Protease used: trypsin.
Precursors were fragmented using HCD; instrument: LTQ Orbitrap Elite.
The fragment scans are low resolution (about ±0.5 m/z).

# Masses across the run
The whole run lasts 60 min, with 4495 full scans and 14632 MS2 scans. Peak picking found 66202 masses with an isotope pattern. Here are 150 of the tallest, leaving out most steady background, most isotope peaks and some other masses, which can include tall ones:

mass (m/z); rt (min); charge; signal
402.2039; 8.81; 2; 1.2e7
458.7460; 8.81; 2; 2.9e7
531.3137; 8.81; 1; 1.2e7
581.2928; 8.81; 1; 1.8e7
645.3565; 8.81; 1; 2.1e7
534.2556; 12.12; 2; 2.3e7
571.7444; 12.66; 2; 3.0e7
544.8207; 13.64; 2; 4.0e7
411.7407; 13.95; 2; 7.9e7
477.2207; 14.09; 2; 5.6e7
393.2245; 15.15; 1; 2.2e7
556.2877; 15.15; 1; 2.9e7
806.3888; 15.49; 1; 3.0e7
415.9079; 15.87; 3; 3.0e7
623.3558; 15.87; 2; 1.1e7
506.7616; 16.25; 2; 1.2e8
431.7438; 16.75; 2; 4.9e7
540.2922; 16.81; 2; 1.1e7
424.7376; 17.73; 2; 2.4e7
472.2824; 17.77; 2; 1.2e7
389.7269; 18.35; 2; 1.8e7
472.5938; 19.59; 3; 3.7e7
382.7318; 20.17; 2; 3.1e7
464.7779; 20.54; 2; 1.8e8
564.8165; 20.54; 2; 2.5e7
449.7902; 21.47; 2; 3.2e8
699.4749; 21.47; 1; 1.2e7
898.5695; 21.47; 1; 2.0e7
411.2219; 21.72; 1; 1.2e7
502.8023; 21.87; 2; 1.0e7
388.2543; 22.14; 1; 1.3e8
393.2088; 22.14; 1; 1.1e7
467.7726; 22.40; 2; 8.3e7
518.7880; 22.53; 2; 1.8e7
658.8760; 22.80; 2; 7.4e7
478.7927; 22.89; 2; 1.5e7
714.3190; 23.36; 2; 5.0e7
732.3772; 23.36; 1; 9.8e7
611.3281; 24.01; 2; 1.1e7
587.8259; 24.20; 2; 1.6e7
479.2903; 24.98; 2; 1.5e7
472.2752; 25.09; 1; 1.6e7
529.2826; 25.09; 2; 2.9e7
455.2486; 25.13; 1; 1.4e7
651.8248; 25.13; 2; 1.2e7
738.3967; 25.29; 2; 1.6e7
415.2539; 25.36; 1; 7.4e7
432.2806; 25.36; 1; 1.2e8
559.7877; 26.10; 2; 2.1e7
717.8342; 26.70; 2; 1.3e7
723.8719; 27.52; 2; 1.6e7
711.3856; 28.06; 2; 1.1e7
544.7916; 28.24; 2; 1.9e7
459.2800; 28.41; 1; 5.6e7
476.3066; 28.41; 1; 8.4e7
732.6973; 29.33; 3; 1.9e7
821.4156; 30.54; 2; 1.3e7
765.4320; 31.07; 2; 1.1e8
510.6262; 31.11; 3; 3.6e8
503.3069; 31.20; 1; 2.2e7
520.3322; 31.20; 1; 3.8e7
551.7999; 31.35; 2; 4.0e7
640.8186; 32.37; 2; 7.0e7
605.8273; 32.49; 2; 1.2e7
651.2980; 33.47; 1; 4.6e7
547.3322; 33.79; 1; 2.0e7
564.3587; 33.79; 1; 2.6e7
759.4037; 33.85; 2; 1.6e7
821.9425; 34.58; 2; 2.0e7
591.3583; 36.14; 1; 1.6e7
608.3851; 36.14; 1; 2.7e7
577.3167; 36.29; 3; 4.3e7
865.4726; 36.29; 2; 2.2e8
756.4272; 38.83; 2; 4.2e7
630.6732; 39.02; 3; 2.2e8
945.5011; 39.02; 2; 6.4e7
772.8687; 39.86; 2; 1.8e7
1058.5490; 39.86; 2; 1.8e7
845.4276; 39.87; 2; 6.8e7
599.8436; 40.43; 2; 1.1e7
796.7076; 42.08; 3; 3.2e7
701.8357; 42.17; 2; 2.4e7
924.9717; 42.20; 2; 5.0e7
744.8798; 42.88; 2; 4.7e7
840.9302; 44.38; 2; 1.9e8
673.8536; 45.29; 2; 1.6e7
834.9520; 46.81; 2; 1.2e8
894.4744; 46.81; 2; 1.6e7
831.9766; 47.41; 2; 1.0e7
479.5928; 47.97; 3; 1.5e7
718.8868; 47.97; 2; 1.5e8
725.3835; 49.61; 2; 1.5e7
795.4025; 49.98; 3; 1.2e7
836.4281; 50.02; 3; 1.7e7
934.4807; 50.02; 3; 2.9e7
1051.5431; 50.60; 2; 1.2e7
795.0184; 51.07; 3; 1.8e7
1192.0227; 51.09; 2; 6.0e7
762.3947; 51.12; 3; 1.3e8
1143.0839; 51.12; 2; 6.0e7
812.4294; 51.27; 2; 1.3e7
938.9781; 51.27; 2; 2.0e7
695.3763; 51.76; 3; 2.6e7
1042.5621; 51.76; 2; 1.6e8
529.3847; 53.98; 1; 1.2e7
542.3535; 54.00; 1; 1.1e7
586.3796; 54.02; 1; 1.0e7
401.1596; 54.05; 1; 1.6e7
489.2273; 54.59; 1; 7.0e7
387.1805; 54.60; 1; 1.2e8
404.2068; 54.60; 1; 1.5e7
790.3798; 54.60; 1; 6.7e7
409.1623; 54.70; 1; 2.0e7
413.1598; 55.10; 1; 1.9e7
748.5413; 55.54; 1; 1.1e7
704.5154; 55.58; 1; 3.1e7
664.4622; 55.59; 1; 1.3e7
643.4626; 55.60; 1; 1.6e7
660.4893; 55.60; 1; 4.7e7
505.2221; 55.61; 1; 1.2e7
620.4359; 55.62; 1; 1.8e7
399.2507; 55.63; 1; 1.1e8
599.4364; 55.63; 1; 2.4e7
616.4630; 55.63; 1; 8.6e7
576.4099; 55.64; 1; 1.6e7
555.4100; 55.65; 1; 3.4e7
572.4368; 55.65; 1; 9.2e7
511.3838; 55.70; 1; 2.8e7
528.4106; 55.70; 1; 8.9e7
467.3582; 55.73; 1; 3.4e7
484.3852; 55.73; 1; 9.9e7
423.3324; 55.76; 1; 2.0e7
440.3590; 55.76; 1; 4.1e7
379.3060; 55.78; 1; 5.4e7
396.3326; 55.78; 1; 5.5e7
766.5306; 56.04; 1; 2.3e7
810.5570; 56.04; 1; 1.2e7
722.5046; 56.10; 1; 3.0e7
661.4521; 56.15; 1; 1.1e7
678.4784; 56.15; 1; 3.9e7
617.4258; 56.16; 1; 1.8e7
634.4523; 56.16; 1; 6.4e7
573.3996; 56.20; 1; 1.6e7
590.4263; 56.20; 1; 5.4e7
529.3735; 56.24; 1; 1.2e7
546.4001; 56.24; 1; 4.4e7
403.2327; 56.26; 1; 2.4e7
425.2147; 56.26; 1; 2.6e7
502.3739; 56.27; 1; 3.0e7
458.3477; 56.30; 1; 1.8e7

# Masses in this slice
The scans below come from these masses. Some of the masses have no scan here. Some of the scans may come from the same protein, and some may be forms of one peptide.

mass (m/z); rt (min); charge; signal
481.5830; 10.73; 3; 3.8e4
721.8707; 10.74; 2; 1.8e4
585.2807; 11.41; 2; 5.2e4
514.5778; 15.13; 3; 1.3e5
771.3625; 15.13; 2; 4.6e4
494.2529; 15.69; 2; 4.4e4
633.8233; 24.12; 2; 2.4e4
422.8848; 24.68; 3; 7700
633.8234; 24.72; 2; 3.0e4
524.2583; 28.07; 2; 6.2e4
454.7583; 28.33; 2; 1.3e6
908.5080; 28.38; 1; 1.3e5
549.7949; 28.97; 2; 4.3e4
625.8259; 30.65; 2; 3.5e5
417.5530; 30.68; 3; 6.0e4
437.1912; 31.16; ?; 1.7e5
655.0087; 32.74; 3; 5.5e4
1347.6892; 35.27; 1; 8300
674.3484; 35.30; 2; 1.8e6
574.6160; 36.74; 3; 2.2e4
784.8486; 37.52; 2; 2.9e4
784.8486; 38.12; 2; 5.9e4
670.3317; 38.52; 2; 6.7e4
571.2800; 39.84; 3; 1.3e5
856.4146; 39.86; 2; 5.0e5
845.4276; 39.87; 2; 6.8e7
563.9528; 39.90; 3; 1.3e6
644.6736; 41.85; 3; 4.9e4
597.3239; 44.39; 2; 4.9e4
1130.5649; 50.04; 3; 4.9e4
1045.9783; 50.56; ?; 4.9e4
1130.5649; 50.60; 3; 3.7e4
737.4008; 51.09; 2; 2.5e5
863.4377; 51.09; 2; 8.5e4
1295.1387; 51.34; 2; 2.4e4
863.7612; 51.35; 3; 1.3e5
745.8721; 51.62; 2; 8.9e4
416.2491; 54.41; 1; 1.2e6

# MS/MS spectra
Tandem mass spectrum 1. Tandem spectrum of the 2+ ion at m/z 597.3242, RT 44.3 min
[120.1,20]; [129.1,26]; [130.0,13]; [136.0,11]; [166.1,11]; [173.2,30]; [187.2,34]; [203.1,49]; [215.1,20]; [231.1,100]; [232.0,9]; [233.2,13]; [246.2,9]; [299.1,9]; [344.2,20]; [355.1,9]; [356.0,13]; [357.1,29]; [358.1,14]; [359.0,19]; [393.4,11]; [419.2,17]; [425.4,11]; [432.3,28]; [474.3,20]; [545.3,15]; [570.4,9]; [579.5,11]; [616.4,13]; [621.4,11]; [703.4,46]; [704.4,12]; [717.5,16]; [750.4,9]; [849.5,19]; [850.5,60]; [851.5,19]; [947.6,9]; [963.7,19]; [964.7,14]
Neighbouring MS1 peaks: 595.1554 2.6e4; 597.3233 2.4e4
First choice: TEIFSAIKGLD (confidence 99%)
Annotation: y4 = 432.3, y5 = 545.3, y6 = 616.4, y7 = 703.4, y8 = 850.5, y9 = 963.7, b2 = 231.1, b3 = 344.2, b9 = 947.6, a2 = 203.1, imm(F) = 120.1, y7 isotope = 704.4, y8 isotope = 851.5, y9 isotope = 964.7

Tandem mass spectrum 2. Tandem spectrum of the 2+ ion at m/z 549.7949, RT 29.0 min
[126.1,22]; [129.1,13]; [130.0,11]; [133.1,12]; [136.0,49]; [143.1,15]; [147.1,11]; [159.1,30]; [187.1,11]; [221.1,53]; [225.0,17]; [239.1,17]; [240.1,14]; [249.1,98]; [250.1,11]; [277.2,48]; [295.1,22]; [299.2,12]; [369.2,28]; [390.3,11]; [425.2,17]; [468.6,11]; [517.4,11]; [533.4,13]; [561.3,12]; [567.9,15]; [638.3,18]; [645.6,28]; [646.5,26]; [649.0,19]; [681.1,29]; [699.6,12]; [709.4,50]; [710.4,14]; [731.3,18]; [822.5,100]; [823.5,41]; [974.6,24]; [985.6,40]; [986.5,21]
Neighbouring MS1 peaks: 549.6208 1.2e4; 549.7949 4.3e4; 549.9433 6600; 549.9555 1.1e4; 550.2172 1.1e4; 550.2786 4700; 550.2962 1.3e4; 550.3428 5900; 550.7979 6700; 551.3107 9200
First choice: IYLANVYDK (confidence 99%)
Annotation: y1 = 147.1, y3 = 425.2, y5 = 638.3, y6 = 709.4, y7 = 822.5, y8 = 985.6, b2 = 277.2, b3 = 390.3, y1-H2O = 129.1, a2 = 249.1, imm(Y) = 136.0, y6 isotope = 710.4, y7 isotope = 823.5, y8 isotope = 986.5

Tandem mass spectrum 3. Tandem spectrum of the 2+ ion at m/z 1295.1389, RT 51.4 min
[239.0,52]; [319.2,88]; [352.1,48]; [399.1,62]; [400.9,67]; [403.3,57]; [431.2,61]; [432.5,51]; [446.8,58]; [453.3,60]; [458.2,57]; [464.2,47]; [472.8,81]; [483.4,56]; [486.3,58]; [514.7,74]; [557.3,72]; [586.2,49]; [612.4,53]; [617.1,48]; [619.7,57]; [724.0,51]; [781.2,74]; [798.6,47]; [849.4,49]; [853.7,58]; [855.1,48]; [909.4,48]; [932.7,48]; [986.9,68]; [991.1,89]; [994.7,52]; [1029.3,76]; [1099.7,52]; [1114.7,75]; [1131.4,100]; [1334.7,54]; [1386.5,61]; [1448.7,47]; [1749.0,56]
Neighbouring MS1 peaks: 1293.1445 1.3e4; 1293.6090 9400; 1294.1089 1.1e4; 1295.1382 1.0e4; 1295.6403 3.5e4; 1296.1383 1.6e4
First choice: AIDDGISAGDILNNGLLDGM[Oxidation]SVIGDK (confidence 60%); else other (confidence 40%)
Annotation: y3 = 319.2, y4 = 432.5, y13 = 1334.7, y14 = 1448.7

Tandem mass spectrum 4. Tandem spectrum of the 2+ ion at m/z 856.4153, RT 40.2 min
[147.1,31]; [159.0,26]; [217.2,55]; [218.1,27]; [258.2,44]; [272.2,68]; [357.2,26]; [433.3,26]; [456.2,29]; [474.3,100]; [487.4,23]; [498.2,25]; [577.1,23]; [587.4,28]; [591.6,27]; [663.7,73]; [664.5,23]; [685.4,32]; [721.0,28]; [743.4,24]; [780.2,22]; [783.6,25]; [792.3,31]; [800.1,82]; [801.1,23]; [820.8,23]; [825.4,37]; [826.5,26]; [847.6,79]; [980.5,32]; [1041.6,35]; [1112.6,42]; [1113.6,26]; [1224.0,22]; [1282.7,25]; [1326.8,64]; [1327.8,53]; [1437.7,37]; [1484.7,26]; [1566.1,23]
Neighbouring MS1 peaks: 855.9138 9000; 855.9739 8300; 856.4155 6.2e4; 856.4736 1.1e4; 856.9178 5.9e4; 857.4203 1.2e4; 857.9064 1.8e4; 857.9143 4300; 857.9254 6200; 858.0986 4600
First choice: INDSGLAATDLWSAQK with a sodium ion in place of a proton (+21.982 Da) (unlocalised) (confidence 90%)
Annotation: y1 = 147.1, y4 = 433.3, y9 = 1041.6, y10 = 1112.6, y12 = 1282.7, y13^2+ = 685.4, y14 = 1484.7, y15^2+ = 800.1, b5 = 487.4, b10 = 980.5, b14 = 1437.7, y2-NH3 = 258.2, b9-H2O = 825.4, prec-H2O^2+ = 847.6, imm(W) = 159.0, y10 isotope = 1113.6

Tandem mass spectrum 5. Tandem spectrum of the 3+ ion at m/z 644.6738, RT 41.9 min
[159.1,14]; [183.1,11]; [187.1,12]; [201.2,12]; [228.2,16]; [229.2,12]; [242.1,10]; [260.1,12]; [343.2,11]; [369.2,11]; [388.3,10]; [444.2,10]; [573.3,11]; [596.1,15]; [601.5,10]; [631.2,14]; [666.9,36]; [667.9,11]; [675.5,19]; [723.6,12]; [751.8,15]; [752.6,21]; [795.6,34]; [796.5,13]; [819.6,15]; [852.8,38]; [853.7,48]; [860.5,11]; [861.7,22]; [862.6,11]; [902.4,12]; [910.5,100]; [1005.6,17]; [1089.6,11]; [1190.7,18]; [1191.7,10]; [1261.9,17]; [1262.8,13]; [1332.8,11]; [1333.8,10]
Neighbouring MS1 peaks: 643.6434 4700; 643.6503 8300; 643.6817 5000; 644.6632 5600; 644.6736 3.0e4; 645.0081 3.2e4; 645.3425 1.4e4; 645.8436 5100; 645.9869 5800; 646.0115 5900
Against scan 4, the neutral mass is about 220.18 Da heavier. Shifted by that mass, divided by the ion's charge: that scan's y9 to 1261.9 (y11 here), y10 to 1332.8 (y12 here), y13^2+ to 795.6 (y15^2+ here).
First choice: INDSGLAATDLWSAQ[Deamidated]KIK (confidence 95%)
Annotation: y2 = 260.1, y3 = 388.3, y6 = 675.5, y7 = 861.7, y9 = 1089.6, y10 = 1190.7, y10^2+ = 596.1, y11 = 1261.9, y12 = 1332.8, y12^2+ = 666.9, y13^2+ = 723.6, y15^2+ = 795.6, y16^2+ = 852.8, b2 = 228.2, b3 = 343.2, imm(W) = 159.1, y7 isotope = 862.6, y10 isotope = 1191.7, y11 isotope = 1262.8, y12 isotope = 1333.8

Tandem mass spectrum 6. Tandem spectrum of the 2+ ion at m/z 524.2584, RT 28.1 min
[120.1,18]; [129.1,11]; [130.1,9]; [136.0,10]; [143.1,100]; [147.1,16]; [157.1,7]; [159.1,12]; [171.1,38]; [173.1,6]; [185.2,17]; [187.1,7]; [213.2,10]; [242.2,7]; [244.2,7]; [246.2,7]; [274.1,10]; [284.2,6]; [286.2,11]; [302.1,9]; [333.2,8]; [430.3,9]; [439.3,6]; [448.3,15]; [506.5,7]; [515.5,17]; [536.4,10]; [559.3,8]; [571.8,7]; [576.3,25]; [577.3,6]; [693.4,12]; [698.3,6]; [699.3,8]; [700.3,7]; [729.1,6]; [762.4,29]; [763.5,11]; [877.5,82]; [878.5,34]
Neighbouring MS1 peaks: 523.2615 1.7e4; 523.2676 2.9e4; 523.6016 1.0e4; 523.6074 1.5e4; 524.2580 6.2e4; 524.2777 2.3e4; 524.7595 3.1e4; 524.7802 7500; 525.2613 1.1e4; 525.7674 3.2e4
First choice: GLDWQDSVK (confidence 99%)
Annotation: y1 = 147.1, y2 = 246.2, y3 = 333.2, y4 = 448.3, y5 = 576.3, y6 = 762.4, y7 = 877.5, y7^2+ = 439.3, b2 = 171.1, b3 = 286.2, y1-H2O = 129.1, y5-NH3 = 559.3, b6-NH3 = 698.3, a2 = 143.1, y4-H2O or y7-H2O^2+ = 430.3, prec-H2O^2+ = 515.5, imm(W) = 159.1, y5 isotope = 577.3, y6 isotope = 763.5, y7 isotope = 878.5

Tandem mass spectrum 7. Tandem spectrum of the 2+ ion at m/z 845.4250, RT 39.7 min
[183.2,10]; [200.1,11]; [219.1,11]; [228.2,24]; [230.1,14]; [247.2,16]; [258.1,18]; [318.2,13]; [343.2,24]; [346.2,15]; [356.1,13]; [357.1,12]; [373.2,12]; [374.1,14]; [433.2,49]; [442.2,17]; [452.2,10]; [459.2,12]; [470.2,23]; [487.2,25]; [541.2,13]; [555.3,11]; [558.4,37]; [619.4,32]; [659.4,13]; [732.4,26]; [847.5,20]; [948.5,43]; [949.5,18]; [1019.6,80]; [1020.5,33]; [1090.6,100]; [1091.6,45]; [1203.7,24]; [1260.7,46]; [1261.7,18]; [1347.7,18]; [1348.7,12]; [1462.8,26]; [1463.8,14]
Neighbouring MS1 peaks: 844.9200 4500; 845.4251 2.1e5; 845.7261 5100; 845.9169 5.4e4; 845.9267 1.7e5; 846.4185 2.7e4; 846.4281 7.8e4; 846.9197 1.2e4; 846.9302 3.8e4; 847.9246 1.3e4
Compared with scan 4, this peptide measures about 21.98 Da lighter. Recurring here: that scan's b5 and y4. Shifted by that mass: scan 4's y9 to 1019.6, y10 to 1090.6, y12 to 1260.7, y14 to 1462.8.
First choice: INDSGLAATDLWSAQK (confidence 99%)
Annotation: y3 = 346.2, y4 = 433.2, y5 = 619.4, y6 = 732.4, y7 = 847.5, y8 = 948.5, y9 = 1019.6, y10 = 1090.6, y11 = 1203.7, y12 = 1260.7, y13 = 1347.7, y14 = 1462.8, b2 = 228.2, b3 = 343.2, b5 = 487.2, y2-NH3 = 258.1, b5-NH3 = 470.2, a2 = 200.1, a5 = 459.2, y8 isotope = 949.5, y9 isotope = 1020.5, y10 isotope = 1091.6, y12 isotope = 1261.7, y13 isotope = 1348.7, y14 isotope = 1463.8

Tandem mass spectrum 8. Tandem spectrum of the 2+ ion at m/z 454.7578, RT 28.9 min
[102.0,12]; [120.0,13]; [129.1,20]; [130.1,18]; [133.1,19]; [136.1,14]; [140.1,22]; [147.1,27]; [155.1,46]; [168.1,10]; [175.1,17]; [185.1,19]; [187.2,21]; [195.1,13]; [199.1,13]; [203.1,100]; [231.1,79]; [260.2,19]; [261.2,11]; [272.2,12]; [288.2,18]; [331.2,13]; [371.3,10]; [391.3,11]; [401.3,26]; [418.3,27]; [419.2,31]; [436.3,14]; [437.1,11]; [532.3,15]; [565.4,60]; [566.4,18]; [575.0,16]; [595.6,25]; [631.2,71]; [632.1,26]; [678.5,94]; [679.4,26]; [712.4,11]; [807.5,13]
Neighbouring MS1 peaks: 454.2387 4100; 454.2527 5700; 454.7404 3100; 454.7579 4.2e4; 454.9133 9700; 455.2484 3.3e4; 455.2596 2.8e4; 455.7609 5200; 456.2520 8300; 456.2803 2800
Compared with scan 1, the neutral mass is about 285.13 Da lighter. Shared peaks include scan 1's b2. Shifted by that mass: that scan's y4 to 147.1 (y1 here), y5 to 260.2 (y2 here), y6 to 331.2 (y3 here), y7 to 418.3 (y4 here), y8 to 565.4 (y5 here).
First choice: TEIFSAIK (confidence 99%)
Annotation: y1 = 147.1, y2 = 260.2, y3 = 331.2, y4 = 418.3, y5 = 565.4, y6 = 678.5, y7 = 807.5, b2 = 231.1, y1-H2O = 129.1, y4-NH3 = 401.3, a2 = 203.1, imm(F) = 120.0, y5 isotope = 566.4, y6 isotope = 679.4

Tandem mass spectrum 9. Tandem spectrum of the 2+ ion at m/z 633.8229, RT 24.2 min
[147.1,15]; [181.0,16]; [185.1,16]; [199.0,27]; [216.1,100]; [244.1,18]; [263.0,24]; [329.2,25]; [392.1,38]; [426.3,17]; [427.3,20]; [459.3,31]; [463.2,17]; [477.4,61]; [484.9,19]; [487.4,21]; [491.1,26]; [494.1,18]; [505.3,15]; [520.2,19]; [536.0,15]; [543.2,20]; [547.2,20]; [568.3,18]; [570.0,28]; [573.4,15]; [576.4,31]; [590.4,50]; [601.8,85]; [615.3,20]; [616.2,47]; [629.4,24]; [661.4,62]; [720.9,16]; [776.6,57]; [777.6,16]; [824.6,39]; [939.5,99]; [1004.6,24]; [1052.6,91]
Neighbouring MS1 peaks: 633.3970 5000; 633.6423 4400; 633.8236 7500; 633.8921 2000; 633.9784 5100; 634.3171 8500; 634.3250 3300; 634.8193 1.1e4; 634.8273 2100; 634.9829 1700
First choice: DM[Oxidation]EVFGISKPK (confidence 99%)
Annotation: y1 = 147.1, y2 = 244.1, y4 = 459.3, y6 = 629.4, y7 = 776.6, y9 = 1004.6, y10^2+ = 576.4, b2 = 263.0, b3 = 392.1, b4 = 491.1, a4 = 463.2, y7 isotope = 777.6

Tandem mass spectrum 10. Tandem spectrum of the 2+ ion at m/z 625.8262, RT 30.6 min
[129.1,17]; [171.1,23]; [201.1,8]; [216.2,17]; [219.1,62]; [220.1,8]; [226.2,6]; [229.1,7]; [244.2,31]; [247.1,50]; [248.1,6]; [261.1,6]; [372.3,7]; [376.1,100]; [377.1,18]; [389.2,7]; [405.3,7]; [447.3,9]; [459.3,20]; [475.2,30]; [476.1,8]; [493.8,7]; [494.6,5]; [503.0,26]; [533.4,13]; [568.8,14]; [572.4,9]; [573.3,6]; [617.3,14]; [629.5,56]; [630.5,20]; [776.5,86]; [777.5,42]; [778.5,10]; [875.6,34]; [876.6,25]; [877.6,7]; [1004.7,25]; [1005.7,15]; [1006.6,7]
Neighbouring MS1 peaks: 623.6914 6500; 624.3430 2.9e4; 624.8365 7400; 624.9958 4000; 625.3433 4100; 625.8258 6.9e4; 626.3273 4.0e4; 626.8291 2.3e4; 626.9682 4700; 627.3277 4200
Against scan 9, the neutral mass is about 15.99 Da lighter. Shared peaks include that scan's y2, y4, y6, y7 and y9. Shifted by that mass: scan 9's b2 to 247.1, b3 to 376.1, b4 to 475.2.
First choice: DMEVFGISKPK (confidence 99%)
Annotation: y2 = 244.2, y3 = 372.3, y4 = 459.3, y5 = 572.4, y6 = 629.5, y7 = 776.5, y8 = 875.6, y9 = 1004.7, y9^2+ = 503.0, b2 = 247.1, b3 = 376.1, b4 = 475.2, y1-H2O = 129.1, y2-H2O = 226.2, y9-H2O^2+ = 493.8, b2-H2O = 229.1, a2 = 219.1, a4 = 447.3, b3 isotope = 377.1, b4 isotope = 476.1, y6 isotope = 630.5, y7 isotope = 777.5, y9 isotope = 1005.7

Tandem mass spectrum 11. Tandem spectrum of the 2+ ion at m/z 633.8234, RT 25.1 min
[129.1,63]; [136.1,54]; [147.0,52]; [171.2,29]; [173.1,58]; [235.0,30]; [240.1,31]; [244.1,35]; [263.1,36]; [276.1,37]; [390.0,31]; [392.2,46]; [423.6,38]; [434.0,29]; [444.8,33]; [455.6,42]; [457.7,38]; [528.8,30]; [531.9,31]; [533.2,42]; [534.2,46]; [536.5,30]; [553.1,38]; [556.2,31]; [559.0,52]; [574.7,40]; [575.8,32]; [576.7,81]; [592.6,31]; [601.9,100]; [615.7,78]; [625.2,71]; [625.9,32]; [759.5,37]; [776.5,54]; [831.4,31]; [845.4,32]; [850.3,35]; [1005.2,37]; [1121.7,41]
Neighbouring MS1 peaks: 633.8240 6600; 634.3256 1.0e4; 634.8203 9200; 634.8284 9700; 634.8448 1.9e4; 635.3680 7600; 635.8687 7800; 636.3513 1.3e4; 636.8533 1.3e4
Same precursor as scan 9. The peaks in common include that scan's b2, b3, y1, y2 and y7.
First choice: DM[Oxidation]EVFGISKPK (confidence 99%)
Annotation: y1 = 147.0, y2 = 244.1, y7 = 776.5, b2 = 263.1, b3 = 392.2, y1-H2O = 129.1, a2 = 235.0, prec-H2O^2+ = 625.2

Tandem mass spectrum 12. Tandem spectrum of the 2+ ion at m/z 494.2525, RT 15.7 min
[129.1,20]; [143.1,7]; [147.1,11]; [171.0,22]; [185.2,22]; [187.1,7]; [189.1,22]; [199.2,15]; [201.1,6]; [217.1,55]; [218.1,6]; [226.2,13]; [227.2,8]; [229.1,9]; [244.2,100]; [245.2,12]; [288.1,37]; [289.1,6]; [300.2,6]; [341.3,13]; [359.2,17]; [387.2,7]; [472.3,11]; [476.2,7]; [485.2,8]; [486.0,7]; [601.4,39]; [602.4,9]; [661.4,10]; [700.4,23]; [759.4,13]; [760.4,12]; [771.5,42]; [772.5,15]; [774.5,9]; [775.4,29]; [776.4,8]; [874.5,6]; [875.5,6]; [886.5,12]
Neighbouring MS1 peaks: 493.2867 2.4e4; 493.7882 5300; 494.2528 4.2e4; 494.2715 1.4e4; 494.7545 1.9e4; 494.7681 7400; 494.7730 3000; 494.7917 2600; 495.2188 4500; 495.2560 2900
First choice: TDAVEIDPK (confidence 99%)
Annotation: y1 = 147.1, y2 = 244.2, y3 = 359.2, y4 = 472.3, y5 = 601.4, y6 = 700.4, y7 = 771.5, y8 = 886.5, b2 = 217.1, b3 = 288.1, b4 = 387.2, y1-H2O = 129.1, y2-H2O = 226.2, y3-H2O = 341.3, b2-H2O = 199.2, a2 = 189.1, prec-H2O^2+ = 485.2, y5 isotope = 602.4, y7 isotope = 772.5

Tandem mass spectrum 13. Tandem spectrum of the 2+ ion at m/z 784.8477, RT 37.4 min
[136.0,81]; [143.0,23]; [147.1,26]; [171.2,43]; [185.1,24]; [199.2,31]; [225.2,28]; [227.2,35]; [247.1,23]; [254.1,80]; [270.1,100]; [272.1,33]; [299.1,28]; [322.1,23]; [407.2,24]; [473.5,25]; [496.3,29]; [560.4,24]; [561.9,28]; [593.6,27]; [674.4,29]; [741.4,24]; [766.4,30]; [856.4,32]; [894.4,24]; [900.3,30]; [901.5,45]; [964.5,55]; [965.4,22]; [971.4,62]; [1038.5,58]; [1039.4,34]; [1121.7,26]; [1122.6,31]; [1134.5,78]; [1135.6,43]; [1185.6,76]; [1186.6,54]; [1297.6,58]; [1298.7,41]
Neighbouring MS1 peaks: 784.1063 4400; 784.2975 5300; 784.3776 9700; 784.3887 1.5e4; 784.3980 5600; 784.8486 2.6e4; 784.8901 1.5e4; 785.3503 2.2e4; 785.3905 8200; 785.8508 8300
First choice: GTLYYDDGSTWYK (confidence 99%)
Annotation: y1 = 147.1, y3 = 496.3, y6 = 741.4, y7 = 856.4, y8 = 971.4, y9 = 1134.5, y10 = 1297.6, b3 = 272.1, b3-H2O = 254.1, a4 = 407.2, imm(Y) = 136.0, y9 isotope = 1135.6, y10 isotope = 1298.7

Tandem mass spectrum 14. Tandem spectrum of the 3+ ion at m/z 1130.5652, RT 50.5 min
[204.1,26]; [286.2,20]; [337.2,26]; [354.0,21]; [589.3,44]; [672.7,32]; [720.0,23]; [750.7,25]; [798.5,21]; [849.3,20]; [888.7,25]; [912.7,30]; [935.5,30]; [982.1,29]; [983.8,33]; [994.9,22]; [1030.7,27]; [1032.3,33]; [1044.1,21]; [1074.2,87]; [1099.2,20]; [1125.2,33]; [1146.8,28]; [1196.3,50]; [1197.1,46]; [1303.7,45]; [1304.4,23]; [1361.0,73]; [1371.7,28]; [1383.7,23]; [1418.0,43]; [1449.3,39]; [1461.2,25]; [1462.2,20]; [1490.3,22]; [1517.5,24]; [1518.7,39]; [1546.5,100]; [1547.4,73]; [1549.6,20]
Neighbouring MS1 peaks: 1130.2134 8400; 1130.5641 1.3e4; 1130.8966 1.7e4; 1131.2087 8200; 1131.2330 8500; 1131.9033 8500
First choice: GLQGGGSLDTITIDVGAGNGVEVNDDSVSVKPYR (confidence 60%); else other (confidence 40%)
Annotation: y8 = 935.5, y19^2+ = 982.1, y23^2+ = 1196.3, y26^2+ = 1361.0, y31^2+ = 1546.5, y32^3+ = 1074.2, y30^2+ or b32-H2O^2+ = 1517.5

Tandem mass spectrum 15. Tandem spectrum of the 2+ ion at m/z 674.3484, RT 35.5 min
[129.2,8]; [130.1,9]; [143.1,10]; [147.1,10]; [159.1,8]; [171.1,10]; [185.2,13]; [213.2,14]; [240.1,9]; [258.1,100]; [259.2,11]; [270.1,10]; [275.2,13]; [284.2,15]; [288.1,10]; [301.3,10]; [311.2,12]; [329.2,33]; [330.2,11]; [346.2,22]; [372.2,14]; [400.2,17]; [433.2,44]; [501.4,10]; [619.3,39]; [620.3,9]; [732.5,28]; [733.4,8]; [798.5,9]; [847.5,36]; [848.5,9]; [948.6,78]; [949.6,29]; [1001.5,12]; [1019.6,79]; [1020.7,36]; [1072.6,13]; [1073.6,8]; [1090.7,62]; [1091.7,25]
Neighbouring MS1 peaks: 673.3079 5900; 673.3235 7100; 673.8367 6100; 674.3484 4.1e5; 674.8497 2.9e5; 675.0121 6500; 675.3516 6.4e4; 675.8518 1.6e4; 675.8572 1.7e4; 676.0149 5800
Relative to scan 7, the neutral mass is about 342.15 Da lighter. The peaks in common include that scan's y3, y4, y5, y6, y7, y8, y9 and y10.
First choice: SGLAATDLWSAQK (confidence 99%)
Annotation: y1 = 147.1, y2 = 275.2, y3 = 346.2, y4 = 433.2, y5 = 619.3, y6 = 732.5, y7 = 847.5, y8 = 948.6, y9 = 1019.6, y10 = 1090.7, b3 = 258.1, b4 = 329.2, b5 = 400.2, y1-H2O = 129.2, y1-NH3 = 130.1, y9-H2O = 1001.5, y10-H2O = 1072.6, b3-H2O = 240.1, b4-H2O = 311.2, a4 = 301.3, a5 = 372.2, b6 or y9-H2O^2+ = 501.4, imm(W) = 159.1, y5 isotope = 620.3, y6 isotope = 733.4, y7 isotope = 848.5, y8 isotope = 949.6, y9 isotope = 1020.7, y10 isotope = 1091.7

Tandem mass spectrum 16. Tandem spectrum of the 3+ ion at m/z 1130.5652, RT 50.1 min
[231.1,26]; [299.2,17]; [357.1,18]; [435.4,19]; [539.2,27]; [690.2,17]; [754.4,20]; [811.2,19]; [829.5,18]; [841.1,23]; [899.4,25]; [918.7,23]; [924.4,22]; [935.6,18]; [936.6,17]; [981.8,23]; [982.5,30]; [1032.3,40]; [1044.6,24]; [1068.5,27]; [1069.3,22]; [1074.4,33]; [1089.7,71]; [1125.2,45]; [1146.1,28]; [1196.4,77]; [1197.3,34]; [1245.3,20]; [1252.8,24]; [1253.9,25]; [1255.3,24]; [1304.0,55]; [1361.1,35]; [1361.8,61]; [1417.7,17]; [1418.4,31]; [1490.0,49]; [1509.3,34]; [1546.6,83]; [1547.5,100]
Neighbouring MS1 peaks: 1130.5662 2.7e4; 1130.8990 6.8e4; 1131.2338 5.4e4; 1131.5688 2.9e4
First choice: GLQGGGSLDTITIDVGAGNGVEVNDDSVSVKPYR (confidence 90%)
Annotation: y3 = 435.4, y8 = 935.6, y12^2+ = 690.2, y13^2+ = 754.4, y19^2+ = 981.8, y23^2+ = 1196.4, y24^2+ = 1252.8, y26^2+ = 1361.1, y31^2+ = 1546.6, b3 = 299.2, b7-H2O = 539.2

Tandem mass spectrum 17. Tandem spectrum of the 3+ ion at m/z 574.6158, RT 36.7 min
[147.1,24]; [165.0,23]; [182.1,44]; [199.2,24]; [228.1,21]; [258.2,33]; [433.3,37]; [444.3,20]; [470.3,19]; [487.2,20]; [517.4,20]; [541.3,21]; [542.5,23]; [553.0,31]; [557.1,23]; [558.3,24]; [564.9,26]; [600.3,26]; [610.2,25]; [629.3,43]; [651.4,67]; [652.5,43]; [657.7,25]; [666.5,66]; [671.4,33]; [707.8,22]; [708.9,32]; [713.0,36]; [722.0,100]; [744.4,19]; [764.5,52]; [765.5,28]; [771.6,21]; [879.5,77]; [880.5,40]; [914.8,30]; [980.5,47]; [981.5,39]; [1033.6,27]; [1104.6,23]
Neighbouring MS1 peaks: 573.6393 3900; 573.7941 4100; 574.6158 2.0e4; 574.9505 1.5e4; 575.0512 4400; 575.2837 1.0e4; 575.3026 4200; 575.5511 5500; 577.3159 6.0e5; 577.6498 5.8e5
Against scan 7, the neutral mass is about 31.99 Da heavier. Recurring here: scan 7's b2, b5 and y4. Shifted by that mass: that scan's y5 to 651.4, y6 to 764.5, y7 to 879.5, y8 to 980.5.
First choice: INDSGLAATDLW[Dioxidation]SAQK (confidence 90%)
Annotation: y1 = 147.1, y4 = 433.3, y5 = 651.4, y6 = 764.5, y7 = 879.5, y8 = 980.5, b2 = 228.1, b5 = 487.2, b6 = 600.3, b7 = 671.4, y2-NH3 = 258.2, y9-H2O = 1033.6, y9-H2O^2+ = 517.4, y10-H2O = 1104.6, b5-NH3 = 470.3, y6 isotope = 765.5, y7 isotope = 880.5

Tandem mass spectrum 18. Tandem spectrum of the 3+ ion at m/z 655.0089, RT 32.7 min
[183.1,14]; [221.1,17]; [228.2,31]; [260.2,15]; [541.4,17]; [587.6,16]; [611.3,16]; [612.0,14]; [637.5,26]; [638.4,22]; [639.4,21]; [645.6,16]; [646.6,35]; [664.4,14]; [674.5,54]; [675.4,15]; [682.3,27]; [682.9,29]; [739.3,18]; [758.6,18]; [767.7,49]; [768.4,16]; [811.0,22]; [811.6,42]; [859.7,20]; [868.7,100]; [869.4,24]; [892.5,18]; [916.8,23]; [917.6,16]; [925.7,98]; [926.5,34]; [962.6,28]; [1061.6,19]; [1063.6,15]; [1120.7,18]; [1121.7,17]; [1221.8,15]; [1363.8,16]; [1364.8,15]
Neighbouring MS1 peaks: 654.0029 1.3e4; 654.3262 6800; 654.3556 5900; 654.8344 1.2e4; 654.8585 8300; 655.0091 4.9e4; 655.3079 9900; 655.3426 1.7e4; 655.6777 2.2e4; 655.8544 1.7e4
Relative to scan 17, this peptide measures about 241.18 Da heavier. Shared peaks include that scan's b2. Shifted by that mass: scan 17's y4 to 674.5 (y6 here), y5 to 892.5 (y7 here), y7 to 1120.7 (y9 here), y8 to 1221.8 (y10 here).
First choice: INDSGLAATDLW[Dioxidation]SAQKIK (confidence 90%)
Annotation: y2 = 260.2, y5 = 587.6, y6 = 674.5, y7 = 892.5, y9 = 1120.7, y10 = 1221.8, y10^2+ = 611.3, y11^2+ = 646.6, y12 = 1363.8, y12^2+ = 682.3, y13^2+ = 739.3, y14^2+ = 767.7, y15^2+ = 811.0, y16^2+ = 868.7, y17^2+ = 925.7, b2 = 228.2, b12^2+ = 645.6, y14-H2O^2+ = 758.6, y6 isotope = 675.4, y12 isotope = 1364.8

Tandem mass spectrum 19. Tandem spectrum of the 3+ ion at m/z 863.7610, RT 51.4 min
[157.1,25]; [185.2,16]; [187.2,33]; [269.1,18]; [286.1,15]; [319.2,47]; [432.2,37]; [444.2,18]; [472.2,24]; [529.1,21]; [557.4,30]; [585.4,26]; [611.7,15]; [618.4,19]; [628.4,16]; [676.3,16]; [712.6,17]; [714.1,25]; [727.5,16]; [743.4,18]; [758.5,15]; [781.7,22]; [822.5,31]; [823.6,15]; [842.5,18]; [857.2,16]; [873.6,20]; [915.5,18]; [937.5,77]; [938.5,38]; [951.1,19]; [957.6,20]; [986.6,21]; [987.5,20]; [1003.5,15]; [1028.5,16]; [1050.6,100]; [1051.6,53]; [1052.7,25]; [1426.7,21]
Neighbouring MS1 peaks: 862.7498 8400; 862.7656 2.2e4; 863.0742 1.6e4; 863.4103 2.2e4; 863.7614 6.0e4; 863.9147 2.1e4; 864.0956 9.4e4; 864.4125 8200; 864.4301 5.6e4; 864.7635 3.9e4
First choice: AIDDGISAGDILNNGLLDGM[Oxidation]SVIGDK (confidence 99%)
Annotation: y3 = 319.2, y4 = 432.2, y6 = 618.4, y8 = 822.5, y9 = 937.5, y10 = 1050.6, y15^2+ = 781.7, b2 = 185.2, b5 = 472.2, b6 = 585.4, b8 = 743.4, b11 = 1028.5, b13^2+ = 628.4, b15 = 1426.7, b15^2+ = 714.1, b20^2+ = 986.6, b14-H2O^2+ = 676.3, a2 = 157.1, a5 = 444.2, a6 = 557.4, y8 isotope = 823.6, y9 isotope = 938.5, y10 isotope = 1051.6

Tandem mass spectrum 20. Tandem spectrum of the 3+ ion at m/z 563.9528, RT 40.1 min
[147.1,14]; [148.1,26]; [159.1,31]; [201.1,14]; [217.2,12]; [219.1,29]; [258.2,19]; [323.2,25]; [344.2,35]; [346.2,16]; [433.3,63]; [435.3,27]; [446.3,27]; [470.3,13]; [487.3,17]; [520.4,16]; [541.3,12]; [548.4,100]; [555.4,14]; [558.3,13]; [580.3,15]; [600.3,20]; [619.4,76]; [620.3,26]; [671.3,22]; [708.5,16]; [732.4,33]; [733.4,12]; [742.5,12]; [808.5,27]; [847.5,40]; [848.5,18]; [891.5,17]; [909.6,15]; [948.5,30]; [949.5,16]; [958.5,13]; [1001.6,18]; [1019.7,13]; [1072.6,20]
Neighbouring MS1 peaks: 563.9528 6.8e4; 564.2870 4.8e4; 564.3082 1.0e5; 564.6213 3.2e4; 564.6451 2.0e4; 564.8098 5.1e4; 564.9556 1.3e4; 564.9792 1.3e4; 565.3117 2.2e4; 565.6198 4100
The same neutral mass as scan 7, in a different charge state and at about the same time. The peaks in common include scan 7's b5, y3, y4, y5, y6, y7, y8 and y9.
First choice: INDSGLAATDLWSAQK (confidence 99%)
Annotation: y1 = 147.1, y3 = 346.2, y4 = 433.3, y4^2+ = 217.2, y5 = 619.4, y6 = 732.4, y7 = 847.5, y8 = 948.5, y9 = 1019.7, b5 = 487.3, b6 = 600.3, b7 = 671.3, b8 = 742.5, b10 = 958.5, b14^2+ = 708.5, y2-NH3 = 258.2, b5-NH3 = 470.3, prec-H2O^3+ = 558.3, imm(W) = 159.1, y5 isotope = 620.3, y6 isotope = 733.4, y7 isotope = 848.5, y8 isotope = 949.5

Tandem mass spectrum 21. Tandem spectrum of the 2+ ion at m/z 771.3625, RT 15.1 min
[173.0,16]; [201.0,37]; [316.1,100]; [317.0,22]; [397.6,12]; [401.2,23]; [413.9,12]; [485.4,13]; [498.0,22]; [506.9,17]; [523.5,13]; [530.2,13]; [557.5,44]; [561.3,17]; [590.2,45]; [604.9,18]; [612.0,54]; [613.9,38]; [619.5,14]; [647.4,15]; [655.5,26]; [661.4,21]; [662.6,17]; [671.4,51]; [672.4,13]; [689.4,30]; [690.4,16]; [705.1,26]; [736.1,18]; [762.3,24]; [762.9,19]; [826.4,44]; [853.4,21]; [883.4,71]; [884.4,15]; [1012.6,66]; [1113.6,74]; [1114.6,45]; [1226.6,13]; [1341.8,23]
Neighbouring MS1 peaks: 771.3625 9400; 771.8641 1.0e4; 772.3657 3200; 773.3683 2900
First choice: AEDITEGHVNRVSD (confidence 99%)
Annotation: y5 = 590.2, y6 = 689.4, y7 = 826.4, y7^2+ = 413.9, y8 = 883.4, y9 = 1012.6, y9^2+ = 506.9, y10 = 1113.6, y10^2+ = 557.5, y11 = 1226.6, y11^2+ = 613.9, y12 = 1341.8, y12^2+ = 671.4, y13^2+ = 736.1, b2 = 201.0, b3 = 316.1, b5 = 530.2, b8 = 853.4, b11^2+ = 612.0, b12^2+ = 661.4, b13^2+ = 705.1, y9-H2O^2+ = 498.0, y11-H2O^2+ = 604.9, a2 = 173.0, a4 = 401.2, prec-H2O^2+ = 762.3, y6 isotope = 690.4, y8 isotope = 884.4, y10 isotope = 1114.6

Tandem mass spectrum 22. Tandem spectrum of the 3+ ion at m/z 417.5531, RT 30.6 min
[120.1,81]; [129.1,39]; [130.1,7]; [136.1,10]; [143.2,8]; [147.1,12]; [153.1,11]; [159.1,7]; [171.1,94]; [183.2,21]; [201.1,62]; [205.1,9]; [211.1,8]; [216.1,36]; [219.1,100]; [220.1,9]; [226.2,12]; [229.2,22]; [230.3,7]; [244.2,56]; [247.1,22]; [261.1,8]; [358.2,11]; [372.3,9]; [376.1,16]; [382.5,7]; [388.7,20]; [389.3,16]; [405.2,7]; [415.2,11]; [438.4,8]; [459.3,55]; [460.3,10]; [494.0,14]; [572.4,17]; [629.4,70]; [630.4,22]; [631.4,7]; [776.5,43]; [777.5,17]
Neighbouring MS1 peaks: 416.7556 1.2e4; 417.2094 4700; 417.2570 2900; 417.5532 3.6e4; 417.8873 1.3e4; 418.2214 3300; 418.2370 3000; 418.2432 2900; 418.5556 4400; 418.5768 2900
The same neutral mass as scan 10, at another charge and at about the same time. The peaks in common include that scan's b2, b3, y2, y3, y4, y5, y6 and y7.
First choice: DMEVFGISKPK (confidence 99%)
Annotation: y1 = 147.1, y2 = 244.2, y3 = 372.3, y4 = 459.3, y5 = 572.4, y6 = 629.4, y7 = 776.5, y7^2+ = 388.7, y8^2+ = 438.4, b2 = 247.1, b3 = 376.1, y1-H2O = 129.1, y2-H2O = 226.2, y9-H2O^2+ = 494.0, b3-H2O = 358.2, a2 = 219.1, imm(F) = 120.1, y4 isotope = 460.3, y6 isotope = 630.4, y7 isotope = 777.5

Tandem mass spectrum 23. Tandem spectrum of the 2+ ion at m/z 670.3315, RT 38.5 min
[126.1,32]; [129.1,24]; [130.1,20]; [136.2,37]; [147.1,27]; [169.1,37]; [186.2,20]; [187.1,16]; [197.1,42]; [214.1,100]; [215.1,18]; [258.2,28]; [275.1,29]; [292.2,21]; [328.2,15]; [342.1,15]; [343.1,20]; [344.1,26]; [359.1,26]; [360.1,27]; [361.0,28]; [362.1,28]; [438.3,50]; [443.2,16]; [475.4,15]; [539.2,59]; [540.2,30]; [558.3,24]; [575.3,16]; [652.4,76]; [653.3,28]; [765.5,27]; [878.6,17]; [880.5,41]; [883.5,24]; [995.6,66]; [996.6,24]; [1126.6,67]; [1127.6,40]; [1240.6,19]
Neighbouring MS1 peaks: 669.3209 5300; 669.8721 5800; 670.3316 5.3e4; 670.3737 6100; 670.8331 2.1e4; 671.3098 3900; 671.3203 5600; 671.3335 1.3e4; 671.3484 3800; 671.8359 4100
First choice: VNMDDILTYQK (confidence 99%)
Annotation: y1 = 147.1, y2 = 275.1, y3 = 438.3, y4 = 539.2, y5 = 652.4, y6 = 765.5, y7 = 880.5, y8 = 995.6, y9 = 1126.6, y10 = 1240.6, b2 = 214.1, b5 = 575.3, y1-H2O = 129.1, y2-NH3 = 258.2, b2-NH3 = 197.1, b3-NH3 = 328.2, b4-NH3 = 443.2, b5-NH3 = 558.3, a2 = 186.2, imm(Y) = 136.2, y5 isotope = 653.3, y8 isotope = 996.6, y9 isotope = 1127.6

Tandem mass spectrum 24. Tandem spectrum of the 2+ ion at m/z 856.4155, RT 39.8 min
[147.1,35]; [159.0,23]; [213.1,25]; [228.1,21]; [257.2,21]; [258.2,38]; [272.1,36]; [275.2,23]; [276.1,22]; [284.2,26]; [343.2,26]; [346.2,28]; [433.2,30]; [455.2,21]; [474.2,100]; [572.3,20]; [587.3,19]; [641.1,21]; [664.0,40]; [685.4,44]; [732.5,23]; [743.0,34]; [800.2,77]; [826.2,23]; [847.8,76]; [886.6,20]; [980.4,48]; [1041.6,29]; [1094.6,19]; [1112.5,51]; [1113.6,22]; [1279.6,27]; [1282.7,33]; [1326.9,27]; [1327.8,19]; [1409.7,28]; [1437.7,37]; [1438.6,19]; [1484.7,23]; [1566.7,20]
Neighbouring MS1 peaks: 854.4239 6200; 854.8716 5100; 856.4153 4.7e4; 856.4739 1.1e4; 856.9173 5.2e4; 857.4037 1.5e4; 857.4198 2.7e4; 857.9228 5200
The same precursor as scan 4 and at about the same time. The peaks in common include that scan's y1, y4, y9, y10, y12, y13^2+, y14 and y15^2+.
First choice: INDSGLAATDLWSAQK and a sodium ion in place of a proton (+21.982 Da), position not fixed by the fragments (confidence 90%)
Annotation: y1 = 147.1, y2 = 275.2, y3 = 346.2, y4 = 433.2, y6 = 732.5, y9 = 1041.6, y10 = 1112.5, y12 = 1282.7, y13^2+ = 685.4, y14 = 1484.7, y14^2+ = 743.0, y15^2+ = 800.2, b2 = 228.1, b3 = 343.2, b10 = 980.4, b12 = 1279.6, b14 = 1437.7, y2-H2O = 257.2, y2-NH3 = 258.2, y10-H2O = 1094.6, a6 = 572.3, a14 = 1409.7, prec-H2O^2+ = 847.8, imm(W) = 159.0, y10 isotope = 1113.6, b14 isotope = 1438.6

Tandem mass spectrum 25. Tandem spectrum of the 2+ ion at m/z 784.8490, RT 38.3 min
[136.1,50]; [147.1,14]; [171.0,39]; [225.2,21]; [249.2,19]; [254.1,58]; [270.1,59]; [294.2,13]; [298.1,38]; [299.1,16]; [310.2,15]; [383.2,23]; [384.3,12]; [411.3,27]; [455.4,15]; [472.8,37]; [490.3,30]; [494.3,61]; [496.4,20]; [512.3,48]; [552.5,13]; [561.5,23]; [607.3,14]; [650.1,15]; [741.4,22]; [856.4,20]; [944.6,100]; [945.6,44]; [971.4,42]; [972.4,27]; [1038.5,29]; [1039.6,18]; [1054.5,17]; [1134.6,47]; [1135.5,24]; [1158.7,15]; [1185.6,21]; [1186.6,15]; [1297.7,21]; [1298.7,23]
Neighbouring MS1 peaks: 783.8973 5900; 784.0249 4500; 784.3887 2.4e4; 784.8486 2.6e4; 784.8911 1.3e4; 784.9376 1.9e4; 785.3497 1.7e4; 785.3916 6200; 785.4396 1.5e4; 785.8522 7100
Same precursor as scan 13. Shared peaks include that scan's y1, y3, y6, y7, y8, y9 and y10.
First choice: GTLYYDDGSTWYK (confidence 99%)
Annotation: y1 = 147.1, y2 = 310.2, y3 = 496.4, y6 = 741.4, y7 = 856.4, y8 = 971.4, y9 = 1134.6, y10 = 1297.7, b3-H2O = 254.1, imm(Y) = 136.1, y9 isotope = 1135.5

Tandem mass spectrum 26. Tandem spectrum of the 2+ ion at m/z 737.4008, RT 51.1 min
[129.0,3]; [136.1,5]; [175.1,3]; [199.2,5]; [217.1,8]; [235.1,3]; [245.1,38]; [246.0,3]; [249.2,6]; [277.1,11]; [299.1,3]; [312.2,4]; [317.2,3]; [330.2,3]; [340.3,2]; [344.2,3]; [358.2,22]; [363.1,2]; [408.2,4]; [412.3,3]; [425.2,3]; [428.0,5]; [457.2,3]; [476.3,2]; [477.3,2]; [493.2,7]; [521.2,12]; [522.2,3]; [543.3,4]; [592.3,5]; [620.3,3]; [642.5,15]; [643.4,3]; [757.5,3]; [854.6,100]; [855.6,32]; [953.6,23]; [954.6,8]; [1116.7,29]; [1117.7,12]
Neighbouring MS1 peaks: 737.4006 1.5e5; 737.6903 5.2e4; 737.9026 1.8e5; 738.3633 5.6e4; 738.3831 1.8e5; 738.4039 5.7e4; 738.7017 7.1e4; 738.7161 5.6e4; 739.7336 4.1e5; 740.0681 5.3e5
First choice: DEIYVPDVLIAAR (confidence 99%)
Annotation: y1 = 175.1, y3 = 317.2, y5 = 543.3, y6 = 642.5, y7 = 757.5, y8 = 854.6, y8^2+ = 428.0, y9 = 953.6, y9^2+ = 477.3, y10 = 1116.7, b2 = 245.1, b3 = 358.2, b4 = 521.2, b5 = 620.3, y3-H2O = 299.1, y4-H2O = 412.3, b3-H2O = 340.3, a2 = 217.1, a3 = 330.2, a4 = 493.2, a5 = 592.3, imm(Y) = 136.1, b4 isotope = 522.2, y6 isotope = 643.4, y8 isotope = 855.6, y9 isotope = 954.6, y10 isotope = 1117.7

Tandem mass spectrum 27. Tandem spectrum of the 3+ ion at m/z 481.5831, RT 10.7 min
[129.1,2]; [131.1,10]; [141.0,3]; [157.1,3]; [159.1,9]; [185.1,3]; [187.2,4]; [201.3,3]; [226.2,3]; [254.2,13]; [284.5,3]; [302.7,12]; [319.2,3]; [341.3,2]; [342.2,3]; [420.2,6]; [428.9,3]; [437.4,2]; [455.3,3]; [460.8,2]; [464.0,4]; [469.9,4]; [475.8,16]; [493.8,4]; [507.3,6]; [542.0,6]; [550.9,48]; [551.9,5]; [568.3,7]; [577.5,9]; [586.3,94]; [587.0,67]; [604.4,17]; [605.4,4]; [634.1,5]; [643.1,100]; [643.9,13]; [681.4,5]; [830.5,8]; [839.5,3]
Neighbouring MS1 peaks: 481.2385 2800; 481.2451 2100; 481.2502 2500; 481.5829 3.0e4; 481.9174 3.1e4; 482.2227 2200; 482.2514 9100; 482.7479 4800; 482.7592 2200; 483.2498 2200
First choice: GTLANRPEPSTSGR (confidence 99%)
Annotation: y3 = 319.2, y5 = 507.3, y6 = 604.4, y6^2+ = 302.7, y8 = 830.5, y9^2+ = 493.8, y10^2+ = 550.9, y11^2+ = 586.3, y12^2+ = 643.1, b2 = 159.1, b8 = 839.5, y1-H2O = 157.1, y11-H2O^2+ = 577.5, b2-H2O = 141.0, a2 = 131.1, b3-H2O or y5^2+ = 254.2, prec-H2O^3+ = 475.8, y6 isotope = 605.4

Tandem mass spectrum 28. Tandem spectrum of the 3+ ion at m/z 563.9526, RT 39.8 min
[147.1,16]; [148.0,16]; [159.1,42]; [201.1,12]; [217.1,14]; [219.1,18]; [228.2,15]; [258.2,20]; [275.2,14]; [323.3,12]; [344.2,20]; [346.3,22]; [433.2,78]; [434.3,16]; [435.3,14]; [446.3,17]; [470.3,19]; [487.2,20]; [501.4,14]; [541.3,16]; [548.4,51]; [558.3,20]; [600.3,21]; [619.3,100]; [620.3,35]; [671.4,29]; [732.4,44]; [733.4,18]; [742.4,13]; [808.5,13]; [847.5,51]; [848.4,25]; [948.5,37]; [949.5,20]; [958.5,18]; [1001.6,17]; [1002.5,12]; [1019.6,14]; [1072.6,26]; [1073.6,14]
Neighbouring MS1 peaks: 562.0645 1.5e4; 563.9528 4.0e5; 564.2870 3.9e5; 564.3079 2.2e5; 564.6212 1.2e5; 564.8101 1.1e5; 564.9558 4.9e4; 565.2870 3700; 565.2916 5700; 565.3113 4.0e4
The same neutral mass as scan 7, in a different charge state and at about the same time. The peaks in common include that scan's b5, y3, y4, y5, y6, y7, y8 and y9.
First choice: INDSGLAATDLWSAQK (confidence 99%)
Annotation: y1 = 147.1, y2 = 275.2, y3 = 346.3, y4 = 433.2, y4^2+ = 217.1, y5 = 619.3, y6 = 732.4, y7 = 847.5, y8 = 948.5, y9 = 1019.6, b2 = 228.2, b5 = 487.2, b6 = 600.3, b7 = 671.4, b8 = 742.4, b10 = 958.5, y2-NH3 = 258.2, y9-H2O = 1001.6, y9-H2O^2+ = 501.4, y10-H2O = 1072.6, b5-NH3 = 470.3, prec-H2O^3+ = 558.3, imm(W) = 159.1, y4 isotope = 434.3, y5 isotope = 620.3, y6 isotope = 733.4, y7 isotope = 848.4, y8 isotope = 949.5, y9-H2O isotope = 1002.5, y10-H2O isotope = 1073.6

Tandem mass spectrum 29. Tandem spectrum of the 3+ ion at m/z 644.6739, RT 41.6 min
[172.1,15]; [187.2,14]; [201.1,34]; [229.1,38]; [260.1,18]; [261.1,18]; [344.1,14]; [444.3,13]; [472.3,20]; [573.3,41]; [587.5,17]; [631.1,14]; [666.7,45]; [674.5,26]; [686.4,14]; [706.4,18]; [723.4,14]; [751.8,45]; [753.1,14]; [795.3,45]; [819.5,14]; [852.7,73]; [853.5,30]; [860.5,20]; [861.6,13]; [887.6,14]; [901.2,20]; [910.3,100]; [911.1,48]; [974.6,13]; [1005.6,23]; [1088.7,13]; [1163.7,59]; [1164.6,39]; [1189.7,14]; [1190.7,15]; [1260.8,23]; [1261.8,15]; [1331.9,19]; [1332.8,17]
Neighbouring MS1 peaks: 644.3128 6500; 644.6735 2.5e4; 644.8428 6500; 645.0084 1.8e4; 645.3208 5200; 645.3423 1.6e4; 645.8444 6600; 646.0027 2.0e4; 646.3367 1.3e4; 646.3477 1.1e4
Same precursor as scan 5 and at about the same time. A modification may sit on another residue here, which would move the fragments between the two sites. Recurring here: scan 5's y2, y12^2+, y13^2+, y15^2+ and y16^2+.
First choice: IN[Deamidated]DSGLAATDLWSAQKIK (confidence 98%)
Annotation: y2 = 260.1, y5 = 587.5, y6 = 674.5, y7 = 860.5, y9 = 1088.7, y10 = 1189.7, y11 = 1260.8, y11^2+ = 631.1, y12 = 1331.9, y12^2+ = 666.7, y13^2+ = 723.4, y14^2+ = 751.8, y15^2+ = 795.3, y16^2+ = 852.7, y17^2+ = 910.3, b2 = 229.1, b3 = 344.1, y17-H2O^2+ = 901.2, a2 = 201.1, a6 = 573.3, y7 isotope = 861.6, y11 isotope = 1261.8, y12 isotope = 1332.8

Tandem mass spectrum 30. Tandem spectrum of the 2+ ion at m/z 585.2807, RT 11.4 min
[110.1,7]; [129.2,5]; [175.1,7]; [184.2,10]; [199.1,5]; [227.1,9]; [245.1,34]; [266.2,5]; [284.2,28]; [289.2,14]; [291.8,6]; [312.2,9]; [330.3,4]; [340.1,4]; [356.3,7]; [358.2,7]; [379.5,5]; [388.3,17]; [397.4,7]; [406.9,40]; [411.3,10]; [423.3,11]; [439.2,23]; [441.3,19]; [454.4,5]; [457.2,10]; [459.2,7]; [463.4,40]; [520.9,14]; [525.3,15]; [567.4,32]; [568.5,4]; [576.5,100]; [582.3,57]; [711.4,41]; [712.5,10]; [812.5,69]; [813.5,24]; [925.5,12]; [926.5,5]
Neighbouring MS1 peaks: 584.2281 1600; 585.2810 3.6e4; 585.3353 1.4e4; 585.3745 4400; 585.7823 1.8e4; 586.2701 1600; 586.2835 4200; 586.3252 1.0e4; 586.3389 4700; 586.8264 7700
First choice: EDITEGHVNR (confidence 99%)
Annotation: y1 = 175.1, y2 = 289.2, y3 = 388.3, y4 = 525.3, y5 = 582.3, y5^2+ = 291.8, y6 = 711.4, y6^2+ = 356.3, y7 = 812.5, y7^2+ = 406.9, y8 = 925.5, y8^2+ = 463.4, y9^2+ = 520.9, b2 = 245.1, b3 = 358.2, b4 = 459.2, y8-H2O^2+ = 454.4, b2-H2O = 227.1, b3-H2O = 340.1, b4-H2O = 441.3, a3 = 330.3, prec-H2O^2+ = 576.5, imm(H) = 110.1, y6 isotope = 712.5, y7 isotope = 813.5, y8 isotope = 926.5

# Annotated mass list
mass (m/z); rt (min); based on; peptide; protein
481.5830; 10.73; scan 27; GTLANRPEPSTSGR; Major tropism determinant N-terminal domain-containing protein (B8HZV4)
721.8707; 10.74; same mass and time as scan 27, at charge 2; GTLANRPEPSTSGR; Major tropism determinant N-terminal domain-containing protein (B8HZV4)
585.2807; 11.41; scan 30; EDITEGHVNR; Major tropism determinant N-terminal domain-containing protein (B8HZV4)
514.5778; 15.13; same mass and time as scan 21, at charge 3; AEDITEGHVNRVSD; Major tropism determinant N-terminal domain-containing protein (B8HZV4)
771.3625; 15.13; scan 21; AEDITEGHVNRVSD; Major tropism determinant N-terminal domain-containing protein (B8HZV4)
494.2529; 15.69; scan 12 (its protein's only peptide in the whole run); TDAVEIDPK; PABS domain-containing protein (B8I449) (rests on one peptide)
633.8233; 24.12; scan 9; DM[Oxidation]EVFGISKPK; ATP-grasp domain-containing protein (B8I0Z0)
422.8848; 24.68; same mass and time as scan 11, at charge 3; DM[Oxidation]EVFGISKPK; ATP-grasp domain-containing protein (B8I0Z0)
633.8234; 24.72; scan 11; DM[Oxidation]EVFGISKPK; ATP-grasp domain-containing protein (B8I0Z0)
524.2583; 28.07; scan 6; GLDWQDSVK; Major tropism determinant N-terminal domain-containing protein (B8HZV4)
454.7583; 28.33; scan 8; TEIFSAIK; Major tropism determinant N-terminal domain-containing protein (B8HZV4)
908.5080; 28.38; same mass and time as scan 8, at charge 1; TEIFSAIK; Major tropism determinant N-terminal domain-containing protein (B8HZV4)
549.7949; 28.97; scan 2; IYLANVYDK; ATP-grasp domain-containing protein (B8I0Z0)
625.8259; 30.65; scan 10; DMEVFGISKPK; ATP-grasp domain-containing protein (B8I0Z0)
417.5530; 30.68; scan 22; DMEVFGISKPK; ATP-grasp domain-containing protein (B8I0Z0)
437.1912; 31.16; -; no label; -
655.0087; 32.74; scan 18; INDSGLAATDLW[Dioxidation]SAQKIK; Major tropism determinant N-terminal domain-containing protein (B8HZV4)
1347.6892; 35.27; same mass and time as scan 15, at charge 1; SGLAATDLWSAQK; Major tropism determinant N-terminal domain-containing protein (B8HZV4)
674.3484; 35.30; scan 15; SGLAATDLWSAQK; Major tropism determinant N-terminal domain-containing protein (B8HZV4)
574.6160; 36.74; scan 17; INDSGLAATDLW[Dioxidation]SAQK; Major tropism determinant N-terminal domain-containing protein (B8HZV4)
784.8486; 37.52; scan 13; GTLYYDDGSTWYK; Major tropism determinant N-terminal domain-containing protein (B8HZV4)
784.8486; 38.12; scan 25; GTLYYDDGSTWYK; Major tropism determinant N-terminal domain-containing protein (B8HZV4)
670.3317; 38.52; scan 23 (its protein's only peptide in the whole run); VNMDDILTYQK; Beta-lactamase class A-like protein (B8I7U7) (rests on one peptide)
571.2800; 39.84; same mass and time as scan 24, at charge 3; INDSGLAATDLWSAQK with a sodium ion in place of a proton (+21.982 Da); the site is not settled; Major tropism determinant N-terminal domain-containing protein (B8HZV4)
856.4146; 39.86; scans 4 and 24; INDSGLAATDLWSAQK with a sodium ion in place of a proton (+21.982 Da) (unlocalised); Major tropism determinant N-terminal domain-containing protein (B8HZV4)
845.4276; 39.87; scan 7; INDSGLAATDLWSAQK; Major tropism determinant N-terminal domain-containing protein (B8HZV4)
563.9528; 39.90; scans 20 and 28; INDSGLAATDLWSAQK; Major tropism determinant N-terminal domain-containing protein (B8HZV4)
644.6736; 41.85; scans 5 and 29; IN[Deamidated]DSGLAATDLWSAQKIK; Major tropism determinant N-terminal domain-containing protein (B8HZV4)
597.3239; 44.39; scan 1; TEIFSAIKGLD; Major tropism determinant N-terminal domain-containing protein (B8HZV4)
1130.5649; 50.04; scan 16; GLQGGGSLDTITIDVGAGNGVEVNDDSVSVKPYR; Major tropism determinant N-terminal domain-containing protein (B8HZV4)
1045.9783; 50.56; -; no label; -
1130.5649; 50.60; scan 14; GLQGGGSLDTITIDVGAGNGVEVNDDSVSVKPYR (uncertain); Major tropism determinant N-terminal domain-containing protein (B8HZV4), if the peptide is right
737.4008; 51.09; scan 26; DEIYVPDVLIAAR; Methionine synthase B12-binding module cap domain protein (B8I0G3)
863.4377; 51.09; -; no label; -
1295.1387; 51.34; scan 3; AIDDGISAGDILNNGLLDGM[Oxidation]SVIGDK (uncertain); Methionine synthase B12-binding module cap domain protein (B8I0G3), if the peptide is right
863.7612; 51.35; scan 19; AIDDGISAGDILNNGLLDGM[Oxidation]SVIGDK; Methionine synthase B12-binding module cap domain protein (B8I0G3)
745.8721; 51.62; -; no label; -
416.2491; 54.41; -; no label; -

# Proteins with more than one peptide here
- Scans 1, 4, 5, 6, 7, 8, 13, 15, 16, 17, 18, 20, 21, 24, 25, 27, 28, 29 and 30: 11 peptides of Major tropism determinant N-terminal domain-containing protein (Ccel_1095, B8HZV4). These scans cover residues 52-65, 76-88, 115-128, 151-185 and 270-303 of its 341 residues. Scan 14 may belong here too.
- Scans 2, 9, 10, 11 and 22: 2 peptides of ATP-grasp domain-containing protein (Ccel_3257, B8I0Z0). These scans cover residues 72-82 and 410-418 of its 437 residues.
- Scans 19 and 26: 2 peptides of Methionine synthase B12-binding module cap domain protein (Ccel_3199, B8I0G3). These scans cover residues 26-51 and 55-67 of its 212 residues. Scan 3 may belong here too.